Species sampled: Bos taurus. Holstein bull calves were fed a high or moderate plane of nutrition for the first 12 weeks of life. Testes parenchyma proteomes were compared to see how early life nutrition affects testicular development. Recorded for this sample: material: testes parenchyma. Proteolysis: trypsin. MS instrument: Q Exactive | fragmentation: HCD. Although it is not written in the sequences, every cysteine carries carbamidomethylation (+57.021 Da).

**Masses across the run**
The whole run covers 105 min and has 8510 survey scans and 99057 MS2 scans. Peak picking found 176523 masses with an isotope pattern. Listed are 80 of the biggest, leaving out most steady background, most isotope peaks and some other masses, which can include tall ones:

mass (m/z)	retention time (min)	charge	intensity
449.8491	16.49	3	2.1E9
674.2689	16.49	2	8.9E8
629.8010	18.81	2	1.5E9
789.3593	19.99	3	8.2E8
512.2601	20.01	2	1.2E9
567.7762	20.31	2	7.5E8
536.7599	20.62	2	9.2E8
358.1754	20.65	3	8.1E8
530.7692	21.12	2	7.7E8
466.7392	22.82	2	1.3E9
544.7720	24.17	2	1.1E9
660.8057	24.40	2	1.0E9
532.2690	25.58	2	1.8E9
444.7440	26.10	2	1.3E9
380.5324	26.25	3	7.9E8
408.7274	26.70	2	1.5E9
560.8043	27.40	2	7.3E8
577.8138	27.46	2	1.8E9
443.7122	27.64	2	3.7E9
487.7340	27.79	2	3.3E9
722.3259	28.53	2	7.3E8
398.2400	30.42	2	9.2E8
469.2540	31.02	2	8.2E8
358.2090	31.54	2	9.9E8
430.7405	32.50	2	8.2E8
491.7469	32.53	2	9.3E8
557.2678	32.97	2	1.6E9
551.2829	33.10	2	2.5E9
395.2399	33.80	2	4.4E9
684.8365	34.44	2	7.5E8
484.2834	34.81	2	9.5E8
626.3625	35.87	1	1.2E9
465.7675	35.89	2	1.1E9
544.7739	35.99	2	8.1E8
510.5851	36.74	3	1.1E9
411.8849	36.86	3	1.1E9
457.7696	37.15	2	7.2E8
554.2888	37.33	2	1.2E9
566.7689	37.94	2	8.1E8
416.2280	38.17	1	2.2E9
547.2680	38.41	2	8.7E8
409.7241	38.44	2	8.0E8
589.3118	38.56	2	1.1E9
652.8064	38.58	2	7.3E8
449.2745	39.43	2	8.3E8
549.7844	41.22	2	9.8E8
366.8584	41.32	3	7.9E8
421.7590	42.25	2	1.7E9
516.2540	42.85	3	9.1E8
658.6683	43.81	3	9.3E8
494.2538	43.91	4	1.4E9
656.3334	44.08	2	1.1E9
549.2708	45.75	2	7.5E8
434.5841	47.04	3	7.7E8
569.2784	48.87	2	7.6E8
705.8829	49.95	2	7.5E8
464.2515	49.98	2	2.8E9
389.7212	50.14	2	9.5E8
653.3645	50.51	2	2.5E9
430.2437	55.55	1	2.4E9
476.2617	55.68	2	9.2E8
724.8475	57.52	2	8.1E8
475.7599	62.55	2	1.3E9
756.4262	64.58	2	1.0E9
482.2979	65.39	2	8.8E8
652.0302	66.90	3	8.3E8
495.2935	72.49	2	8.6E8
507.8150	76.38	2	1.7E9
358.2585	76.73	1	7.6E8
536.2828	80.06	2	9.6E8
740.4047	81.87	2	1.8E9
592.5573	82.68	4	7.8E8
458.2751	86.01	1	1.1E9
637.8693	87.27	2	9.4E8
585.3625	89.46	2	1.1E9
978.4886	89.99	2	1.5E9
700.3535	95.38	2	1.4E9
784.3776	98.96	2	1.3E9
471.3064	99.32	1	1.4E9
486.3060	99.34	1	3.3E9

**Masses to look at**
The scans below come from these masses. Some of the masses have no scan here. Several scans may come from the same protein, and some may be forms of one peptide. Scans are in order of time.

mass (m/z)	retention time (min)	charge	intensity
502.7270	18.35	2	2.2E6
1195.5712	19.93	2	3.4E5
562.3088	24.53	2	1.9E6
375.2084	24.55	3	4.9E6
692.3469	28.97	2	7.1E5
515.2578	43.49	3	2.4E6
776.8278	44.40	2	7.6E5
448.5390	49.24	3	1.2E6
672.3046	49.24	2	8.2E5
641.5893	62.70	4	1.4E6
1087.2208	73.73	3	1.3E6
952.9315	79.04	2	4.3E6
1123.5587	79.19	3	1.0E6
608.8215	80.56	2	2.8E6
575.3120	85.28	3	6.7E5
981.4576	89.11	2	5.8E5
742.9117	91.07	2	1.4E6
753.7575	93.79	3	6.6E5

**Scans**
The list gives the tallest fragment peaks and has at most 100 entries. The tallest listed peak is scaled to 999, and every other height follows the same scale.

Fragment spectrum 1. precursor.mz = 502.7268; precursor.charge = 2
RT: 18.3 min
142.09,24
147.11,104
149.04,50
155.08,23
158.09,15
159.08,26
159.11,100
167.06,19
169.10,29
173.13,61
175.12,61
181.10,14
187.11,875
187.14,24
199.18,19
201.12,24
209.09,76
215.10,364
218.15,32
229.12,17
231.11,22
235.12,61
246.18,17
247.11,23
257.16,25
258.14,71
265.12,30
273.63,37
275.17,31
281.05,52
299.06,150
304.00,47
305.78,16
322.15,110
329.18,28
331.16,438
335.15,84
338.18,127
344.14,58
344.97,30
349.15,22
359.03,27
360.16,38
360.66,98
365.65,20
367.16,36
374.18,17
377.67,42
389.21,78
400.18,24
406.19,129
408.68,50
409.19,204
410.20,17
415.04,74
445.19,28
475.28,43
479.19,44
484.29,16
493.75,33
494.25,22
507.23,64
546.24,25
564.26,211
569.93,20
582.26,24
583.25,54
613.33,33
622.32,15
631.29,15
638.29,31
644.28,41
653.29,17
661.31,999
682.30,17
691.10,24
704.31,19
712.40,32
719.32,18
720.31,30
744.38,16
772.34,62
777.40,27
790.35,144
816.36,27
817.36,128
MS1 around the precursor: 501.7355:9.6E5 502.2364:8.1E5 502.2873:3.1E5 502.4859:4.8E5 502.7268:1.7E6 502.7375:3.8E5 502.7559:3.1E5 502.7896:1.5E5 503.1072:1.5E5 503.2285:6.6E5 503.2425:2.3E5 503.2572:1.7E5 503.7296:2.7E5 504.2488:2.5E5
Peak annotations: y1 = 175.12; y2 = 335.15; y3 = 406.19; y4 = 507.23; y5 = 564.26; y6 = 661.31; y6²⁺ = 331.16; y7 = 790.35; b2 = 215.10; b3 = 344.14; y1-NH3 = 158.09; y5-H2O = 546.24; y5-H2O²⁺ = 273.63; y6-NH3 = 644.28; y6-H2O²⁺ = 322.15; y7-H2O = 772.34; a2 = 187.11; internal PG = 155.08; internal GT = 159.08; internal VE-CO = 201.12; internal VE = 229.12
Candidates:
1. DVEPGTACR (0.99)
From: GZMA protein (GZMA, A5PK33)

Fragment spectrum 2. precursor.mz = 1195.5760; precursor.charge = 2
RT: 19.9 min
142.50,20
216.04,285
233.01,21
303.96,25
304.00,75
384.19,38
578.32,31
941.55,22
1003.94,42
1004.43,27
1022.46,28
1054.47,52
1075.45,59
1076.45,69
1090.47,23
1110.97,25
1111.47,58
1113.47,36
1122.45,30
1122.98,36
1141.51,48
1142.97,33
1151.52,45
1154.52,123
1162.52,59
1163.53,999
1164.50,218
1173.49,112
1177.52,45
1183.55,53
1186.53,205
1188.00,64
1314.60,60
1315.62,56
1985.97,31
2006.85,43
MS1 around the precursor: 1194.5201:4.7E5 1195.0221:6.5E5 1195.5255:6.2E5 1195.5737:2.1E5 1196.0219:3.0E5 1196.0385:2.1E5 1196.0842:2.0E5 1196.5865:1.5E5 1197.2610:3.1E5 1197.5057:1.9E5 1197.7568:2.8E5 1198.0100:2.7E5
Peak annotations: no ion series assigned
Candidates: not identified

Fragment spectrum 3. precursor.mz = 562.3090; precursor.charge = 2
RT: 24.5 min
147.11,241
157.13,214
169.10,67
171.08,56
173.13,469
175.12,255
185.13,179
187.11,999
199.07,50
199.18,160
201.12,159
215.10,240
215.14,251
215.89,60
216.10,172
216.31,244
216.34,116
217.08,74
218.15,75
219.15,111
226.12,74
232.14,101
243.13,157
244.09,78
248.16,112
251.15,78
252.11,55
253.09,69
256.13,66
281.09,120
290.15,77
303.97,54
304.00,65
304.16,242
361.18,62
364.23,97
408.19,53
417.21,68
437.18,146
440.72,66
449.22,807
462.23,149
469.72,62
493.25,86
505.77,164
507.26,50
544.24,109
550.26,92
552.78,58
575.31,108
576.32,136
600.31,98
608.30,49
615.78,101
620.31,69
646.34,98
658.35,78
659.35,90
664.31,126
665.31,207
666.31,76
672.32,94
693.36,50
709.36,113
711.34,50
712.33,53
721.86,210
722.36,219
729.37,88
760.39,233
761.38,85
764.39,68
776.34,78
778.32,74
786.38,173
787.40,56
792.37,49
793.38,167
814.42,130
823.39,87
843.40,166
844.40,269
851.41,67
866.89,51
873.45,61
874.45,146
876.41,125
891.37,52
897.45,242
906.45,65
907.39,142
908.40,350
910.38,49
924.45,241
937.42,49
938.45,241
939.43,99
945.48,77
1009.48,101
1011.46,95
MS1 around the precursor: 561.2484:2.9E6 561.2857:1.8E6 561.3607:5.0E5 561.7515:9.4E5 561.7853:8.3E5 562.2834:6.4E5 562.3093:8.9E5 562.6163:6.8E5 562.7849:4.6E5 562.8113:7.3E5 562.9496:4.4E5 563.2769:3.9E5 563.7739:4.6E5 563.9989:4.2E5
Peak annotations: y1 = 147.11; y2 = 218.15; y6 = 646.34; y7 = 760.39; y8 = 897.45; y8²⁺ = 449.22; y9²⁺ = 505.77; b3 = 364.23; b7 = 793.38; b8 = 906.45; y2-NH3 = 201.12; y8-NH3²⁺ = 440.72; a2 = 199.18
Candidates:
1. ILHNGEELAK (0.99)
From: Actin filament-associated protein 1-like 2 (AFAP1L2, Q17R10)
Another precursor seems to contribute: DVDQNLM[+15.9949]DR, 2+, precursor 561.25. Ions: y1 = 175.12; b2 = 215.10; y2 = 290.15; y3 = 437.18; y4 = 550.26; y5 = 664.31; y6 = 792.37; y7 = 907.39

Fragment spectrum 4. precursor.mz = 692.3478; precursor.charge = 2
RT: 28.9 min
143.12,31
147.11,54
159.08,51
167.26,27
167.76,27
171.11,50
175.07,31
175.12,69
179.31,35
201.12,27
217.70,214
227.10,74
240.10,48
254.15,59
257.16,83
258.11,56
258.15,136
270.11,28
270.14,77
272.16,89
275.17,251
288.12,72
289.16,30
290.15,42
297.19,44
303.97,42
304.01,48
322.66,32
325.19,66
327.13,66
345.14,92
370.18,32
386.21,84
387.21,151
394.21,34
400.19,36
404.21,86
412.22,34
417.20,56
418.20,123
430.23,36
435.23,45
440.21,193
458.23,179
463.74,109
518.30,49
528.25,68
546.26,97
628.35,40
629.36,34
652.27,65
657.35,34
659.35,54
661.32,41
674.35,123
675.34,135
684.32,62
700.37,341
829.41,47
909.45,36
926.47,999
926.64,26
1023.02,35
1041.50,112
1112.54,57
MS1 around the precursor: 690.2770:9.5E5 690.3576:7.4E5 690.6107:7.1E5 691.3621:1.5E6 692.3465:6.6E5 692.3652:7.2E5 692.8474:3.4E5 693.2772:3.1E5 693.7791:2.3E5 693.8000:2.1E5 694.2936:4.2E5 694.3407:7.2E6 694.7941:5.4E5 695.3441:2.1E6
Peak annotations: y1 = 175.12; y7 = 700.37; y8 = 829.41; y9 = 926.47; y9²⁺ = 463.74; y10 = 1041.50; y11 = 1112.54; b2 = 171.11; b3 = 272.16; b5 = 458.23; b7 = 684.32; y2-NH3 = 257.16; y9-NH3 = 909.45; b3-H2O = 254.15; b4-H2O = 325.19; b5-H2O = 440.21; a2 = 143.12; a5 = 430.23; internal GT = 159.08; internal PE = 227.10; internal TAD = 288.12; internal GTAD = 345.14
Candidates:
1. LGTADPEPSNGAVR (0.99)
From: Soluble scavenger receptor cysteine-rich domain-containing protein SSC5D (HHIPL1, F1MI35)

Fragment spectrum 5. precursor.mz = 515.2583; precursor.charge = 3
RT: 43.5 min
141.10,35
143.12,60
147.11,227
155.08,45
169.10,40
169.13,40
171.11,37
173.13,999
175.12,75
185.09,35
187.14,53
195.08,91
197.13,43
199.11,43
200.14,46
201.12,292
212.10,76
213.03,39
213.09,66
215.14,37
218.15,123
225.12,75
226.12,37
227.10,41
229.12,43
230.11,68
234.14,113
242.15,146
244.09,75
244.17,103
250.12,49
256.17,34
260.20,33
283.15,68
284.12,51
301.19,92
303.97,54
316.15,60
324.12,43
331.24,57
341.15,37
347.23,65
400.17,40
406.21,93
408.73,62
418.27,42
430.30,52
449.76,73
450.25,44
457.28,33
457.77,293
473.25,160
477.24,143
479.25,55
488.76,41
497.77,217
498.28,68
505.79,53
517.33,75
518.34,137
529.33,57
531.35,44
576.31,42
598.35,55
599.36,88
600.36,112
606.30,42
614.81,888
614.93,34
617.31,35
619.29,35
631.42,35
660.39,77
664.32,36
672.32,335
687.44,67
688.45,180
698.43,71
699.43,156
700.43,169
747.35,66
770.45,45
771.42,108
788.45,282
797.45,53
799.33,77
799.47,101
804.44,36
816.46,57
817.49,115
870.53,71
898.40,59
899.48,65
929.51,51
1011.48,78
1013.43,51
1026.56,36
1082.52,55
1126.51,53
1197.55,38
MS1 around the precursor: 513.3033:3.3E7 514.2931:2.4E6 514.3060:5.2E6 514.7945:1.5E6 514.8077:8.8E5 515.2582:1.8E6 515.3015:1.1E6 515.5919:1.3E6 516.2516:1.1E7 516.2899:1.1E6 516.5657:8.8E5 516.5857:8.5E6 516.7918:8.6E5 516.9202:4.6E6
Peak annotations: y1 = 147.11; y2 = 218.15; y3 = 331.24; y4 = 430.30; y7 = 816.46; y7²⁺ = 408.73; y8²⁺ = 473.25; y11²⁺ = 614.81; y12²⁺ = 672.32; b2 = 201.12; b3 = 316.15; y2-H2O = 200.14; y11-NH3²⁺ = 606.30; a2 = 173.13; internal DPA = 284.12
Candidates:
1. SLDPADERDDVLAK (0.99)
From: GATA zinc finger domain containing 2B (GATAD2B, E1BDU9)
Another precursor seems to contribute: NPEGIAVISK, 2+, precursor 514.29. Ions: b2 = 212.10; y2 = 234.14; b3 = 341.15; y3 = 347.23; y5 = 517.33; y7 = 687.44

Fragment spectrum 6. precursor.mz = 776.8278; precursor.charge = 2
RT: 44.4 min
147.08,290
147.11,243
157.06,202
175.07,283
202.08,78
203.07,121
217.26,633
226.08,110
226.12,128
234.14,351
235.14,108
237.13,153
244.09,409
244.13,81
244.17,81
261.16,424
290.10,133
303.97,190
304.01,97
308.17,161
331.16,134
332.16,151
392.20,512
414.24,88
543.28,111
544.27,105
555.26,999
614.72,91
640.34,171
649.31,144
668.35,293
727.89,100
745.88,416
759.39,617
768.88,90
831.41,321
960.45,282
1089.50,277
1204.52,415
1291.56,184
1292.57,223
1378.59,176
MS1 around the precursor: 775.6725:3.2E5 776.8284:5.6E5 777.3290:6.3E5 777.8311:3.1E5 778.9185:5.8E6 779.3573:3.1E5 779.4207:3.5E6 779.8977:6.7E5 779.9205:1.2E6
Peak annotations: y1 = 147.11; y2 = 261.16; y3 = 392.20; y4 = 555.26; y5 = 668.35; y6 = 831.41; y7 = 960.45; y8 = 1089.50; y9 = 1204.52; y10 = 1291.56; y11 = 1378.59; b2 = 175.07; y2-NH3 = 244.13; b2-H2O = 157.06; b3-H2O = 244.09; a2 = 147.08; internal SD = 203.07; internal SSD = 290.10; y10 M+1 = 1292.57
Candidates:
1. SSSSDEEYIYMNK (0.99)
From: Actin filament-associated protein 1-like 2 (AFAP1L2, Q17R10)

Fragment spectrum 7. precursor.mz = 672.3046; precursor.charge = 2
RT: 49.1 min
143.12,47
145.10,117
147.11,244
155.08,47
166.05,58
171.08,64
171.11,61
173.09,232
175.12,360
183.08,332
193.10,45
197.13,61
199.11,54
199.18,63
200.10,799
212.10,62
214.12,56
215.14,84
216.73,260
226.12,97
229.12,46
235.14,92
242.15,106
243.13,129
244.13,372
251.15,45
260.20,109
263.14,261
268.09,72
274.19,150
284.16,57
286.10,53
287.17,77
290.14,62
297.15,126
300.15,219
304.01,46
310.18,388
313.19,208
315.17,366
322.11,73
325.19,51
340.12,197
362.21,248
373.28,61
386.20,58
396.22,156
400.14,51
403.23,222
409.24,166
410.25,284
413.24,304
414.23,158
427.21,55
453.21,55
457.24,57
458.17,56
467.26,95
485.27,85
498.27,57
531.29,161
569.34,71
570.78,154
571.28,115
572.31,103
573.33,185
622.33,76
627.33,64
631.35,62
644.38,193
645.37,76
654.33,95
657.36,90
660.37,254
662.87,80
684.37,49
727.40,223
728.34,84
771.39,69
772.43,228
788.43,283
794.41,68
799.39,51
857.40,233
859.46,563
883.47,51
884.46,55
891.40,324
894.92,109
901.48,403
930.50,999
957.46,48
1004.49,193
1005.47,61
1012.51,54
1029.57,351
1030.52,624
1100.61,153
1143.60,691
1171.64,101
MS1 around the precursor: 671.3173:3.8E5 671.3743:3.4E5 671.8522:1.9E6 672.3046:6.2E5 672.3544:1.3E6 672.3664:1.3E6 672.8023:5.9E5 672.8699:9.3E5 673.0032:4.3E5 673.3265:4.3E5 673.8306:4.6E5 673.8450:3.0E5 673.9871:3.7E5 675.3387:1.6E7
Peak annotations: y1 = 175.12; y2 = 290.14; y5 = 728.34; y6 = 891.40; y7 = 1004.49; y8²⁺ = 571.28; b3 = 340.12; b4 = 453.21; b3-H2O = 322.11
Candidates:
1. DSHLYFYQDR (0.90)
From: Actin filament-associated protein 1-like 2 (AFAP1L2, Q17R10)
Another precursor seems to contribute: TAAAVAAQSGILDR, 2+, precursor 672.37. Ions: b2 = 173.09; b3 = 244.13; b4 = 315.17; y3 = 403.23; b5 = 414.23; b6 = 485.27; y6 = 660.37; b8 = 684.37; b9 = 771.39; y7 = 788.43; y8 = 859.46; y9 = 930.50; y10 = 1029.57; y11 = 1100.61; y12 = 1171.64

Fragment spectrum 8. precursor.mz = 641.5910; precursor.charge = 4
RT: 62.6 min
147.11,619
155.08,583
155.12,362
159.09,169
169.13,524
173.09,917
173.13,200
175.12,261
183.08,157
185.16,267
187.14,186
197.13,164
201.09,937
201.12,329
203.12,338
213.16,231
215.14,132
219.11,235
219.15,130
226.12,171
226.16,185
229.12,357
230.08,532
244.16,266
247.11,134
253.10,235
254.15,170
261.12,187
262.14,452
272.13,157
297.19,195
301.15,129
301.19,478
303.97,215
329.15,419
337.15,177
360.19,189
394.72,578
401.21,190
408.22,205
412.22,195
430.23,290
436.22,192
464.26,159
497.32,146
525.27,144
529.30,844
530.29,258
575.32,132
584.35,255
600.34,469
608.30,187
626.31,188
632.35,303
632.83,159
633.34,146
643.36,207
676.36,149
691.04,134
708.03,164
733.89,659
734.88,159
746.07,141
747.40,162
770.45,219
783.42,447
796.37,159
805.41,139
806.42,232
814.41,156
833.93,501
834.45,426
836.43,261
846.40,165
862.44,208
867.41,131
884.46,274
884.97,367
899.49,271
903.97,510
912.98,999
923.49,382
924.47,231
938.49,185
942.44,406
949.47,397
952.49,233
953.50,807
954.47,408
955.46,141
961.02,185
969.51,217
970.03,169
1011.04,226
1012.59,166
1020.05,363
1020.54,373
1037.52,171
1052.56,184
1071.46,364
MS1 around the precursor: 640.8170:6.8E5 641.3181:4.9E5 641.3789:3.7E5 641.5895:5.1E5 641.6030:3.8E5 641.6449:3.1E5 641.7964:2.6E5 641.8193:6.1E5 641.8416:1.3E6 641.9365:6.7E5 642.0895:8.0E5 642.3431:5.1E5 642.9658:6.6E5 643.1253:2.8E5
Peak annotations: y1 = 147.11; y2 = 244.16; y4 = 497.32; y5 = 584.35; y7 = 770.45; y8 = 899.49; y9 = 1012.59; y10²⁺ = 575.32; y12²⁺ = 676.36; y13²⁺ = 733.89; y14²⁺ = 783.42; y15²⁺ = 833.93; y16²⁺ = 884.46; y17²⁺ = 912.98; y18²⁺ = 969.51; y19²⁺ = 1020.05; b2 = 201.09; b3 = 272.13; b4 = 329.15; b6 = 525.27; b7 = 626.31; b24³⁺ = 806.42; y2-H2O = 226.16; y17-H2O²⁺ = 903.97; y18-NH3²⁺ = 961.02; y19-H2O²⁺ = 1011.04; b2-H2O = 183.08; b7-H2O = 608.30; a2 = 173.09; a4 = 301.15; internal AGP = 226.12; internal GPV = 254.15; y16²⁺ M+1 = 884.97
Candidates:
1. AEAGPVTLGTTVDTTHLESVSPRPK (0.99)
From: Actin filament-associated protein 1-like 2 (AFAP1L2, Q17R10)

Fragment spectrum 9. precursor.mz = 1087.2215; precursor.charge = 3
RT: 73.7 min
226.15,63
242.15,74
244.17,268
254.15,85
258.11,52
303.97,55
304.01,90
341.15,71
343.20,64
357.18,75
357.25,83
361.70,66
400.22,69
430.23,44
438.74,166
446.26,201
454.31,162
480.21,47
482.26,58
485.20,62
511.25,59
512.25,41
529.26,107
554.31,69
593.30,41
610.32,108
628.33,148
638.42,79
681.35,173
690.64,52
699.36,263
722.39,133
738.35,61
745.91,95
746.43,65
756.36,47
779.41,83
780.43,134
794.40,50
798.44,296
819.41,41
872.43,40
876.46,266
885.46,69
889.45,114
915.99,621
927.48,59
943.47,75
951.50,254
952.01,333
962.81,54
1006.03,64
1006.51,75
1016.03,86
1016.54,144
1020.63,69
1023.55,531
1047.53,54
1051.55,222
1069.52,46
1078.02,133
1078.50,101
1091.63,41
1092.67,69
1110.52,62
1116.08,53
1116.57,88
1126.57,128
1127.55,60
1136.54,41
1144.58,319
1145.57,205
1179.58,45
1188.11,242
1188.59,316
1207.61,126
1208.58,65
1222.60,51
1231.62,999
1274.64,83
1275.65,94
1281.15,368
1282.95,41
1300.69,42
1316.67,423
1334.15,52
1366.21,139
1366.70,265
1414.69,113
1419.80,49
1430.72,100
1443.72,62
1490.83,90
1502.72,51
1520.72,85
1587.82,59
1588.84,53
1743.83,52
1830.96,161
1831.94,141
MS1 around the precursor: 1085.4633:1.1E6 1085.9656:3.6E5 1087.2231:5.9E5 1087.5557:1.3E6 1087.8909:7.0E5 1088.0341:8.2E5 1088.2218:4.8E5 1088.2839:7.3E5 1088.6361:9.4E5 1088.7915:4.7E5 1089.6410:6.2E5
Peak annotations: y2 = 244.17; y3 = 357.25; y6 = 638.42; y9 = 1020.63; y14 = 1419.80; y15 = 1490.83; y15²⁺ = 745.91; y19 = 1830.96; y19²⁺ = 915.99; y20²⁺ = 951.50; y21²⁺ = 1016.03; y22²⁺ = 1051.55; y23²⁺ = 1116.08; y24²⁺ = 1144.58; y25²⁺ = 1188.11; y26²⁺ = 1231.62; y27²⁺ = 1281.15; y28²⁺ = 1316.67; y29²⁺ = 1366.21; y30²⁺ = 1430.72; b4 = 400.22; b5 = 529.26; b6 = 628.33; b7 = 699.36; b8 = 798.44; b9 = 885.46; y2-H2O = 226.15; y16-H2O = 1587.82; y16-NH3 = 1588.84; y25-NH3²⁺ = 1179.58; y26-H2O²⁺ = 1222.60; b3-H2O = 254.15; b5-H2O = 511.25; b6-H2O = 610.32; b7-H2O = 681.35; b8-H2O = 780.43; b31-NH3²⁺ = 1443.72; internal LQ = 242.15; internal QE = 258.11; internal PGAD = 341.15; internal TLQ = 343.20; internal QEV = 357.18; y20²⁺ M+1 = 952.01; y29²⁺ M+1 = 1366.70
Candidates:
1. GTLQEVAVSSGEAEAPGADAGAAEAPREPLALPK (0.99)
From: NudC domain-containing protein 3 (NUDCD3, Q24K01)

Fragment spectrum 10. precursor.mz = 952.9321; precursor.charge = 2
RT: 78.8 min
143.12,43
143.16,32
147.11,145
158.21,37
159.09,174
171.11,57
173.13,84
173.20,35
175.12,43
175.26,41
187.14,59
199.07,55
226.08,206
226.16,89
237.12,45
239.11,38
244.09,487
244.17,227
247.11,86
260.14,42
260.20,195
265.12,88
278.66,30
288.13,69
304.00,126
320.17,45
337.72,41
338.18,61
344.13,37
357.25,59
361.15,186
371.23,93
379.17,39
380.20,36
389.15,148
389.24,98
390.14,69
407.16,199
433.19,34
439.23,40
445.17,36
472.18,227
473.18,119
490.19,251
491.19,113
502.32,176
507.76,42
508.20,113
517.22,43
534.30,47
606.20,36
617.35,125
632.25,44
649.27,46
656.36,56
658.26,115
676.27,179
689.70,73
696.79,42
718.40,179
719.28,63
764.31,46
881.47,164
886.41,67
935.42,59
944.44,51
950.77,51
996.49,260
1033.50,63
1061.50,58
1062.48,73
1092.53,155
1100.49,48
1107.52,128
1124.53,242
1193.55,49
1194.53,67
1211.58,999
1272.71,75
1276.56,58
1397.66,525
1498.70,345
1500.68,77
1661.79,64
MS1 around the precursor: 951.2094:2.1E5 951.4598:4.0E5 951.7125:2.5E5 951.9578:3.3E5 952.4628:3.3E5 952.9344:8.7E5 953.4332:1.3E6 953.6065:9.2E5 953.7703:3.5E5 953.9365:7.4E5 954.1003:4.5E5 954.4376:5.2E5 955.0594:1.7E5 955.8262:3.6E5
Peak annotations: y1 = 147.11; y2 = 260.20; y3 = 389.24; y4 = 502.32; y5 = 617.35; y6 = 718.40; y7 = 881.47; y8 = 996.49; y9 = 1124.53; y10 = 1211.58; y11 = 1397.66; y12 = 1498.70; y13 = 1661.79; b2 = 244.09; b3 = 407.16; b4 = 508.20; y3-H2O = 371.23; y9-NH3 = 1107.52; y10-H2O = 1193.55; b2-H2O = 226.08; b3-H2O = 389.15; b3-NH3 = 390.14; b4-H2O = 490.19; b4-NH3 = 491.19; b5-H2O = 676.27; a3 = 379.17; internal YT-CO = 237.12; internal YT-H2O = 247.11; internal TW-CO = 260.14; internal YT = 265.12; internal TW = 288.13; W immonium = 159.09
Candidates:
1. ENYTWSQDYTDLELK (0.99)
From: NudC domain-containing protein 3 (NUDCD3, Q24K01)

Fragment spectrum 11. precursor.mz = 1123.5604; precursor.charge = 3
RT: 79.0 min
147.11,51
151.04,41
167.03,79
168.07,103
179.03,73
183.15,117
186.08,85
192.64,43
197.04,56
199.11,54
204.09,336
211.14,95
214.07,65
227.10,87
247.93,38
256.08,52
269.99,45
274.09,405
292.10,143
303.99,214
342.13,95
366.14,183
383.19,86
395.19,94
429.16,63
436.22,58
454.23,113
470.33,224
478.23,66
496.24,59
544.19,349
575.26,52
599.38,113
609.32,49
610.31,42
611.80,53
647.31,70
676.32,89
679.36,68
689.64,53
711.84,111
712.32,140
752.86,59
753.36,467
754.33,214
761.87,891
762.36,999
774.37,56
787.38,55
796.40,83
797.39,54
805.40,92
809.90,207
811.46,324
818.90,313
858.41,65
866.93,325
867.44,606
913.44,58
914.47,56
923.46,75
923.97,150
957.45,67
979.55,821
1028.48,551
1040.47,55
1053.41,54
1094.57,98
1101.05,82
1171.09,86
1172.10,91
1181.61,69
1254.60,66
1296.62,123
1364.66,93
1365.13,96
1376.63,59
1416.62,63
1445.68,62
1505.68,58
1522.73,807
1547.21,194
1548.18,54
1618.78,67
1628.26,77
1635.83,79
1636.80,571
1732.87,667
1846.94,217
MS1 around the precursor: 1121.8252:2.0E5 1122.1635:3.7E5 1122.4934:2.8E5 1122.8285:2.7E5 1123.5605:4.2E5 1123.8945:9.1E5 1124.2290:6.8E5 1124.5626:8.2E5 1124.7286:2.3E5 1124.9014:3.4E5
Peak annotations: y1 = 147.11; y4 = 470.33; y5 = 599.38; y7 = 811.46; y9 = 979.55; y10 = 1094.57; y11 = 1181.61; y12 = 1296.62; y14 = 1522.73; y14²⁺ = 761.87; y15 = 1635.83; y16 = 1732.87; y16²⁺ = 866.93; y17²⁺ = 923.46; y22²⁺ = 1171.09; b5 = 454.23; b10 = 1028.48; b12²⁺ = 611.80; b13²⁺ = 647.31; b14²⁺ = 711.84; b15²⁺ = 762.36; b16 = 1636.80; b16²⁺ = 818.90; b17²⁺ = 867.44; b18 = 1846.94; b18²⁺ = 923.97; y14-H2O²⁺ = 752.86; y17-H2O²⁺ = 914.47; b5-H2O = 436.22; b15-H2O = 1505.68; b15-H2O²⁺ = 753.36; b16-H2O = 1618.78; b16-H2O²⁺ = 809.90; b17-H2O²⁺ = 858.41; b27-H2O²⁺ = 1376.63; internal LP-CO = 183.15; internal PT = 199.11; internal LP = 211.14; internal PE = 227.10; internal PED = 342.13; internal PSPT = 383.19; internal PPAE = 395.19; internal PEDS = 429.16; internal PPAET = 496.24; internal PEDSD = 544.19; internal PPHQD = 575.26; internal PPAETL = 609.32
Candidates:
1. APSPTPPHQDPPAETLPLPEDSDPAPDEPLIK (0.99)
From: Actin filament-associated protein 1-like 2 (AFAP1L2, Q17R10)

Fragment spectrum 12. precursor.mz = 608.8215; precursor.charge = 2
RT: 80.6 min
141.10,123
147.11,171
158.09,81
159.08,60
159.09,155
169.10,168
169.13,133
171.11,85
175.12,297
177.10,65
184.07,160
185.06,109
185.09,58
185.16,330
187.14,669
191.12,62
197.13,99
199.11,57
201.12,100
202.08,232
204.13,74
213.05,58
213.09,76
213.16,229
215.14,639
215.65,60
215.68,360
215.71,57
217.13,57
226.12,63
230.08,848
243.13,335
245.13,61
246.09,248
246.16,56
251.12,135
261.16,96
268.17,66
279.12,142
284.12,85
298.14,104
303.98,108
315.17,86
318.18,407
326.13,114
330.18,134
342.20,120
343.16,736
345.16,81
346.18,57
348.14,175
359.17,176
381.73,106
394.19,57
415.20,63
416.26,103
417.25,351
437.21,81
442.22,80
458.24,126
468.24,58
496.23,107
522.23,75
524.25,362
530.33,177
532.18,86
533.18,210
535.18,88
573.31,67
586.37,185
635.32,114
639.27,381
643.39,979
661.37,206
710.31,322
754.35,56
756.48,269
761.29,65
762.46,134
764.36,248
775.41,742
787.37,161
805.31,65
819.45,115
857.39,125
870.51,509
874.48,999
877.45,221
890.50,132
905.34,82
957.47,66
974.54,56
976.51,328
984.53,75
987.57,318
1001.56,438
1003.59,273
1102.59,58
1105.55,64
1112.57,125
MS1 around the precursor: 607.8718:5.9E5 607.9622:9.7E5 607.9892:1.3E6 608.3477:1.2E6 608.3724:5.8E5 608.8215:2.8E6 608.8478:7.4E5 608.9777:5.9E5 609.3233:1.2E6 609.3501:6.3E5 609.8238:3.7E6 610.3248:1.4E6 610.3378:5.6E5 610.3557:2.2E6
Peak annotations: y1 = 147.11; y2 = 261.16; y3 = 318.18; y4 = 417.25; y5 = 530.33; y6 = 661.37; y7 = 775.41; y8 = 874.48; y9 = 987.57; y10 = 1102.59; b2 = 230.08; b3 = 343.16; b2-NH3 = 213.05; b3-NH3 = 326.13; a2 = 202.08; a3 = 315.17; internal VNM = 345.16; internal NML = 359.17; internal IVNM = 458.24
Candidates:
1. NDIVNMLVGNK (0.99)
From: Ras-related protein Rab-18 (RAB18, Q0IIG8)
Another precursor seems to contribute: TLMNLGGLAVAR, 2+, precursor 608.35. Ions: y1 = 175.12; b2 = 215.14; y2 = 246.16; b3 = 346.18; y4 = 416.26; b5 = 573.31; y6 = 586.37; y7 = 643.39; y8 = 756.48; y9 = 870.51; y10 = 1001.56

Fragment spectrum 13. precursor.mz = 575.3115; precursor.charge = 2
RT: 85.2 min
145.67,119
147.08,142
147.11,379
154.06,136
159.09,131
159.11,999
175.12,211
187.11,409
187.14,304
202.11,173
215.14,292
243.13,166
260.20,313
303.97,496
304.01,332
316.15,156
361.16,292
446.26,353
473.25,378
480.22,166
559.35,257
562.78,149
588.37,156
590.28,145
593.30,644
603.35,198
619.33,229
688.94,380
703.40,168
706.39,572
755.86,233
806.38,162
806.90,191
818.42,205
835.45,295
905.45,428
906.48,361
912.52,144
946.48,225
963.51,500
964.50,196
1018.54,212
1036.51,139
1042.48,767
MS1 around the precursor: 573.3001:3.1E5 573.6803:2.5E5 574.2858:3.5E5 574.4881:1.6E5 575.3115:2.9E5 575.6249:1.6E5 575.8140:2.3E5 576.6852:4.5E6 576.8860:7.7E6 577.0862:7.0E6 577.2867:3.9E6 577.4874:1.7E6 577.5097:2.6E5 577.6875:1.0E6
Peak annotations: y1 = 147.11; y2 = 260.20; y4 = 446.26; y5 = 559.35; y7 = 835.45; y8 = 963.51; b2 = 187.11; y7-NH3 = 818.42; y8-NH3 = 946.48; y8-H2O²⁺ = 473.25; a2 = 159.11
Candidates:
1. SVQEFLADLK (0.99)
From: Tyrosine-protein kinase BAZ1B (BAZ1B, E1B6X6)

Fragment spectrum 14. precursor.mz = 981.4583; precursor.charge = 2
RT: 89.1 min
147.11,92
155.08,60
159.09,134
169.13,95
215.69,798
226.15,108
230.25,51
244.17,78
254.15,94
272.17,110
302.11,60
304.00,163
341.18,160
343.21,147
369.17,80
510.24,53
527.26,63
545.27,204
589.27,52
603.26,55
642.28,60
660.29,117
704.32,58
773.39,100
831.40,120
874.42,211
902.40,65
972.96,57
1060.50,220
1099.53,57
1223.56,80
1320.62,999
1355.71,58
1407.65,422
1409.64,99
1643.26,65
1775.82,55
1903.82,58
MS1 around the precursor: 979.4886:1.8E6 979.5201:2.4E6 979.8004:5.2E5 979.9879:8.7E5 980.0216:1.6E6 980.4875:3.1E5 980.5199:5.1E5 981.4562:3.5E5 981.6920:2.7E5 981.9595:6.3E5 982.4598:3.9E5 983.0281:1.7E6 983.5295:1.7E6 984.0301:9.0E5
Peak annotations: y2 = 272.17; y3 = 343.21; y5 = 545.27; y6 = 660.29; y7 = 773.39; y8 = 874.42; y9 = 1060.50; y10 = 1223.56; y11 = 1320.62; y12 = 1407.65; y12²⁺ = 704.32; y16 = 1775.82; b2 = 302.11; b6 = 642.28; b8 = 902.40; y5-H2O = 527.26; precursor-NH3²⁺ = 972.96; internal GP = 155.08; internal GPV = 254.15; internal GPVS = 341.18; internal DGPV = 369.17; W immonium = 159.09
Candidates:
1. WDGPVSPYWTLDSDAPR (0.99)
From: Macrophage colony-stimulating factor 1 receptor (CSF1R, A0AAA9TRY4)

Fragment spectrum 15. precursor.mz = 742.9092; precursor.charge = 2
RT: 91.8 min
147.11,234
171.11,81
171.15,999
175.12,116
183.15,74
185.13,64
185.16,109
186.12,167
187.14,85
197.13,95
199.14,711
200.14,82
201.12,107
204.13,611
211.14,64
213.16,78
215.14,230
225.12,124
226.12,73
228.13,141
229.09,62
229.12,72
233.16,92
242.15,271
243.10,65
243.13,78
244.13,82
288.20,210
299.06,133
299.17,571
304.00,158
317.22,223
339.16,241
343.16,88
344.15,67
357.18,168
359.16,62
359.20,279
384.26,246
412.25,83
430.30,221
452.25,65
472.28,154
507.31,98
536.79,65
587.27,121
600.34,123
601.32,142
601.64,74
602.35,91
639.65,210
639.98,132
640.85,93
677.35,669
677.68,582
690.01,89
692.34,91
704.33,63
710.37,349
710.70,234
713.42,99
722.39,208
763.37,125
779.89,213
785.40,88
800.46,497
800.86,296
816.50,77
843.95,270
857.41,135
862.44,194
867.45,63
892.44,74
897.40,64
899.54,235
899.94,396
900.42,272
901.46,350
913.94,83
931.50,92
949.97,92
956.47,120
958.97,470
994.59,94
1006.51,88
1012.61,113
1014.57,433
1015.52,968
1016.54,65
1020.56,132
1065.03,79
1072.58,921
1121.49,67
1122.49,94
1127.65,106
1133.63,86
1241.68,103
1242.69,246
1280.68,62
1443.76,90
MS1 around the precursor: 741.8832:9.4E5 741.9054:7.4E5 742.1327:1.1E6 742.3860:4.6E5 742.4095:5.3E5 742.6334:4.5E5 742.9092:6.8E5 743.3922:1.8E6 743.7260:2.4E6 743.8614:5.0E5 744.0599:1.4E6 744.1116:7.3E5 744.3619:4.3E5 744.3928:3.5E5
Peak annotations: y1 = 175.12; y3 = 359.20; y4 = 472.28; y5 = 600.34; y6 = 713.42; y7 = 800.46; y8 = 899.54; y9 = 1014.57; y10 = 1127.65; y11 = 1241.68; b2 = 243.13; b3 = 357.18; b2-H2O = 225.12; b3-H2O = 339.16; b4-H2O = 452.25; b8-NH3 = 867.45; a2 = 215.14; y11 M+1 = 1242.69
Candidates:
1. ELNLDVSIQLPSR at M+1 (0.90)
From: Complement C3 (C3, Q2UVX4)
Another precursor seems to contribute: VVLDDKDYFLFRDGDILGK, 3+, precursor 743.39. Ions: y1 = 147.11; b2 = 199.14; y2 = 204.13; y3 = 317.22; y4 = 430.30; y6 = 602.35; y10 = 1133.63; y12 = 1443.76

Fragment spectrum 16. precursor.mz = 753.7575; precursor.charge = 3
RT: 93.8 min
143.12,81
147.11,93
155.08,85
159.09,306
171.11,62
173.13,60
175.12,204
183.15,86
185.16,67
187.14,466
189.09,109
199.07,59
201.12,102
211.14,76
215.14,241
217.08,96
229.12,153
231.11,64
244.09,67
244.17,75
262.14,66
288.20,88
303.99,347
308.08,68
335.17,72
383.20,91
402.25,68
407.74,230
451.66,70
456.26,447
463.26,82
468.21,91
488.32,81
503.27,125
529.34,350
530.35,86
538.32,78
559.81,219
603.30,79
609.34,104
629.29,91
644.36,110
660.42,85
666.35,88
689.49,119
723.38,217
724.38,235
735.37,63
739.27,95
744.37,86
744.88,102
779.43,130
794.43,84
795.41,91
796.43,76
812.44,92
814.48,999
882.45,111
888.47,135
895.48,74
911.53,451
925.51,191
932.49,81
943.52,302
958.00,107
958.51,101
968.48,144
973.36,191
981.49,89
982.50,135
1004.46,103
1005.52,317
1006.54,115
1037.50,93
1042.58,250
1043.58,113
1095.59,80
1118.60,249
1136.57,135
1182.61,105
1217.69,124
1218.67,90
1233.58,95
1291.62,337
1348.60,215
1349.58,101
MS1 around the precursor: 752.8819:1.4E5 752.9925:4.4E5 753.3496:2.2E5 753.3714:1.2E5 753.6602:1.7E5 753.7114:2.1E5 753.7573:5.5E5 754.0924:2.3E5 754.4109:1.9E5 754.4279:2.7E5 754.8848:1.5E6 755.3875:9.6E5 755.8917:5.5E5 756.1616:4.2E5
Peak annotations: y1 = 175.12; y2 = 288.20; y4 = 488.32; y6 = 660.42; y8 = 814.48; y8²⁺ = 407.74; y9 = 943.52; y10 = 1042.58; b5 = 538.32; b8 = 779.43; b10 = 1005.52; b11 = 1118.60; b12 = 1217.69; y9-H2O = 925.51; y9-H2O²⁺ = 463.26; internal VEPG = 383.20; internal PSGPE = 468.21
Candidates:
1. VPVIEPSGPELVVEPGTAVTLR (0.99)
From: Macrophage colony-stimulating factor 1 receptor (CSF1R, A0AAA9TRY4)

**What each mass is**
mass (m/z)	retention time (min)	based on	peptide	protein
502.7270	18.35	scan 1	DVEPGTACR	GZMA
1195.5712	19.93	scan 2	unassigned	-
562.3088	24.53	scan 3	ILHNGEELAK	AFAP1L2
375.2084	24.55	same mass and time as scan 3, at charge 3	ILHNGEELAK	AFAP1L2
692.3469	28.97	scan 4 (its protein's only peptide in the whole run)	LGTADPEPSNGAVR	HHIPL1 (rests on one peptide)
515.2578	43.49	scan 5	SLDPADERDDVLAK	GATAD2B
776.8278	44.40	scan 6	SSSSDEEYIYMNK	AFAP1L2
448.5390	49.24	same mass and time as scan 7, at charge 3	DSHLYFYQDR	AFAP1L2
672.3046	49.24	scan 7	DSHLYFYQDR	AFAP1L2
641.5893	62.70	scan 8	AEAGPVTLGTTVDTTHLESVSPRPK	AFAP1L2
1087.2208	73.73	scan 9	GTLQEVAVSSGEAEAPGADAGAAEAPREPLALPK	NUDCD3
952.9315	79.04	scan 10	ENYTWSQDYTDLELK	NUDCD3
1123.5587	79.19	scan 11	APSPTPPHQDPPAETLPLPEDSDPAPDEPLIK	AFAP1L2
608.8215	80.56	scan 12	NDIVNMLVGNK	RAB18
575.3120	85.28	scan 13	SVQEFLADLK	BAZ1B
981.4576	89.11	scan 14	WDGPVSPYWTLDSDAPR	CSF1R
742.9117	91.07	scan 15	ELNLDVSIQLPSR at M+1	C3
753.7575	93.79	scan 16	VPVIEPSGPELVVEPGTAVTLR	CSF1R

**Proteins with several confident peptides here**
- Scans 3, 6, 7, 8 and 11: 5 peptides of Actin filament-associated protein 1-like 2 (AFAP1L2, Q17R10). These scans cover residues 47-59, 377-386, 417-426, 555-586 and 746-770 of its 817 residues.
- Scans 9 and 10: 2 peptides of NudC domain-containing protein 3 (NUDCD3, Q24K01). These scans cover residues 135-168 and 186-200 of its 359 residues.
- Scans 14 and 16: 2 peptides of Macrophage colony-stimulating factor 1 receptor (CSF1R, A0AAA9TRY4). These scans cover residues 104-125 and 134-150 of its 1048 residues.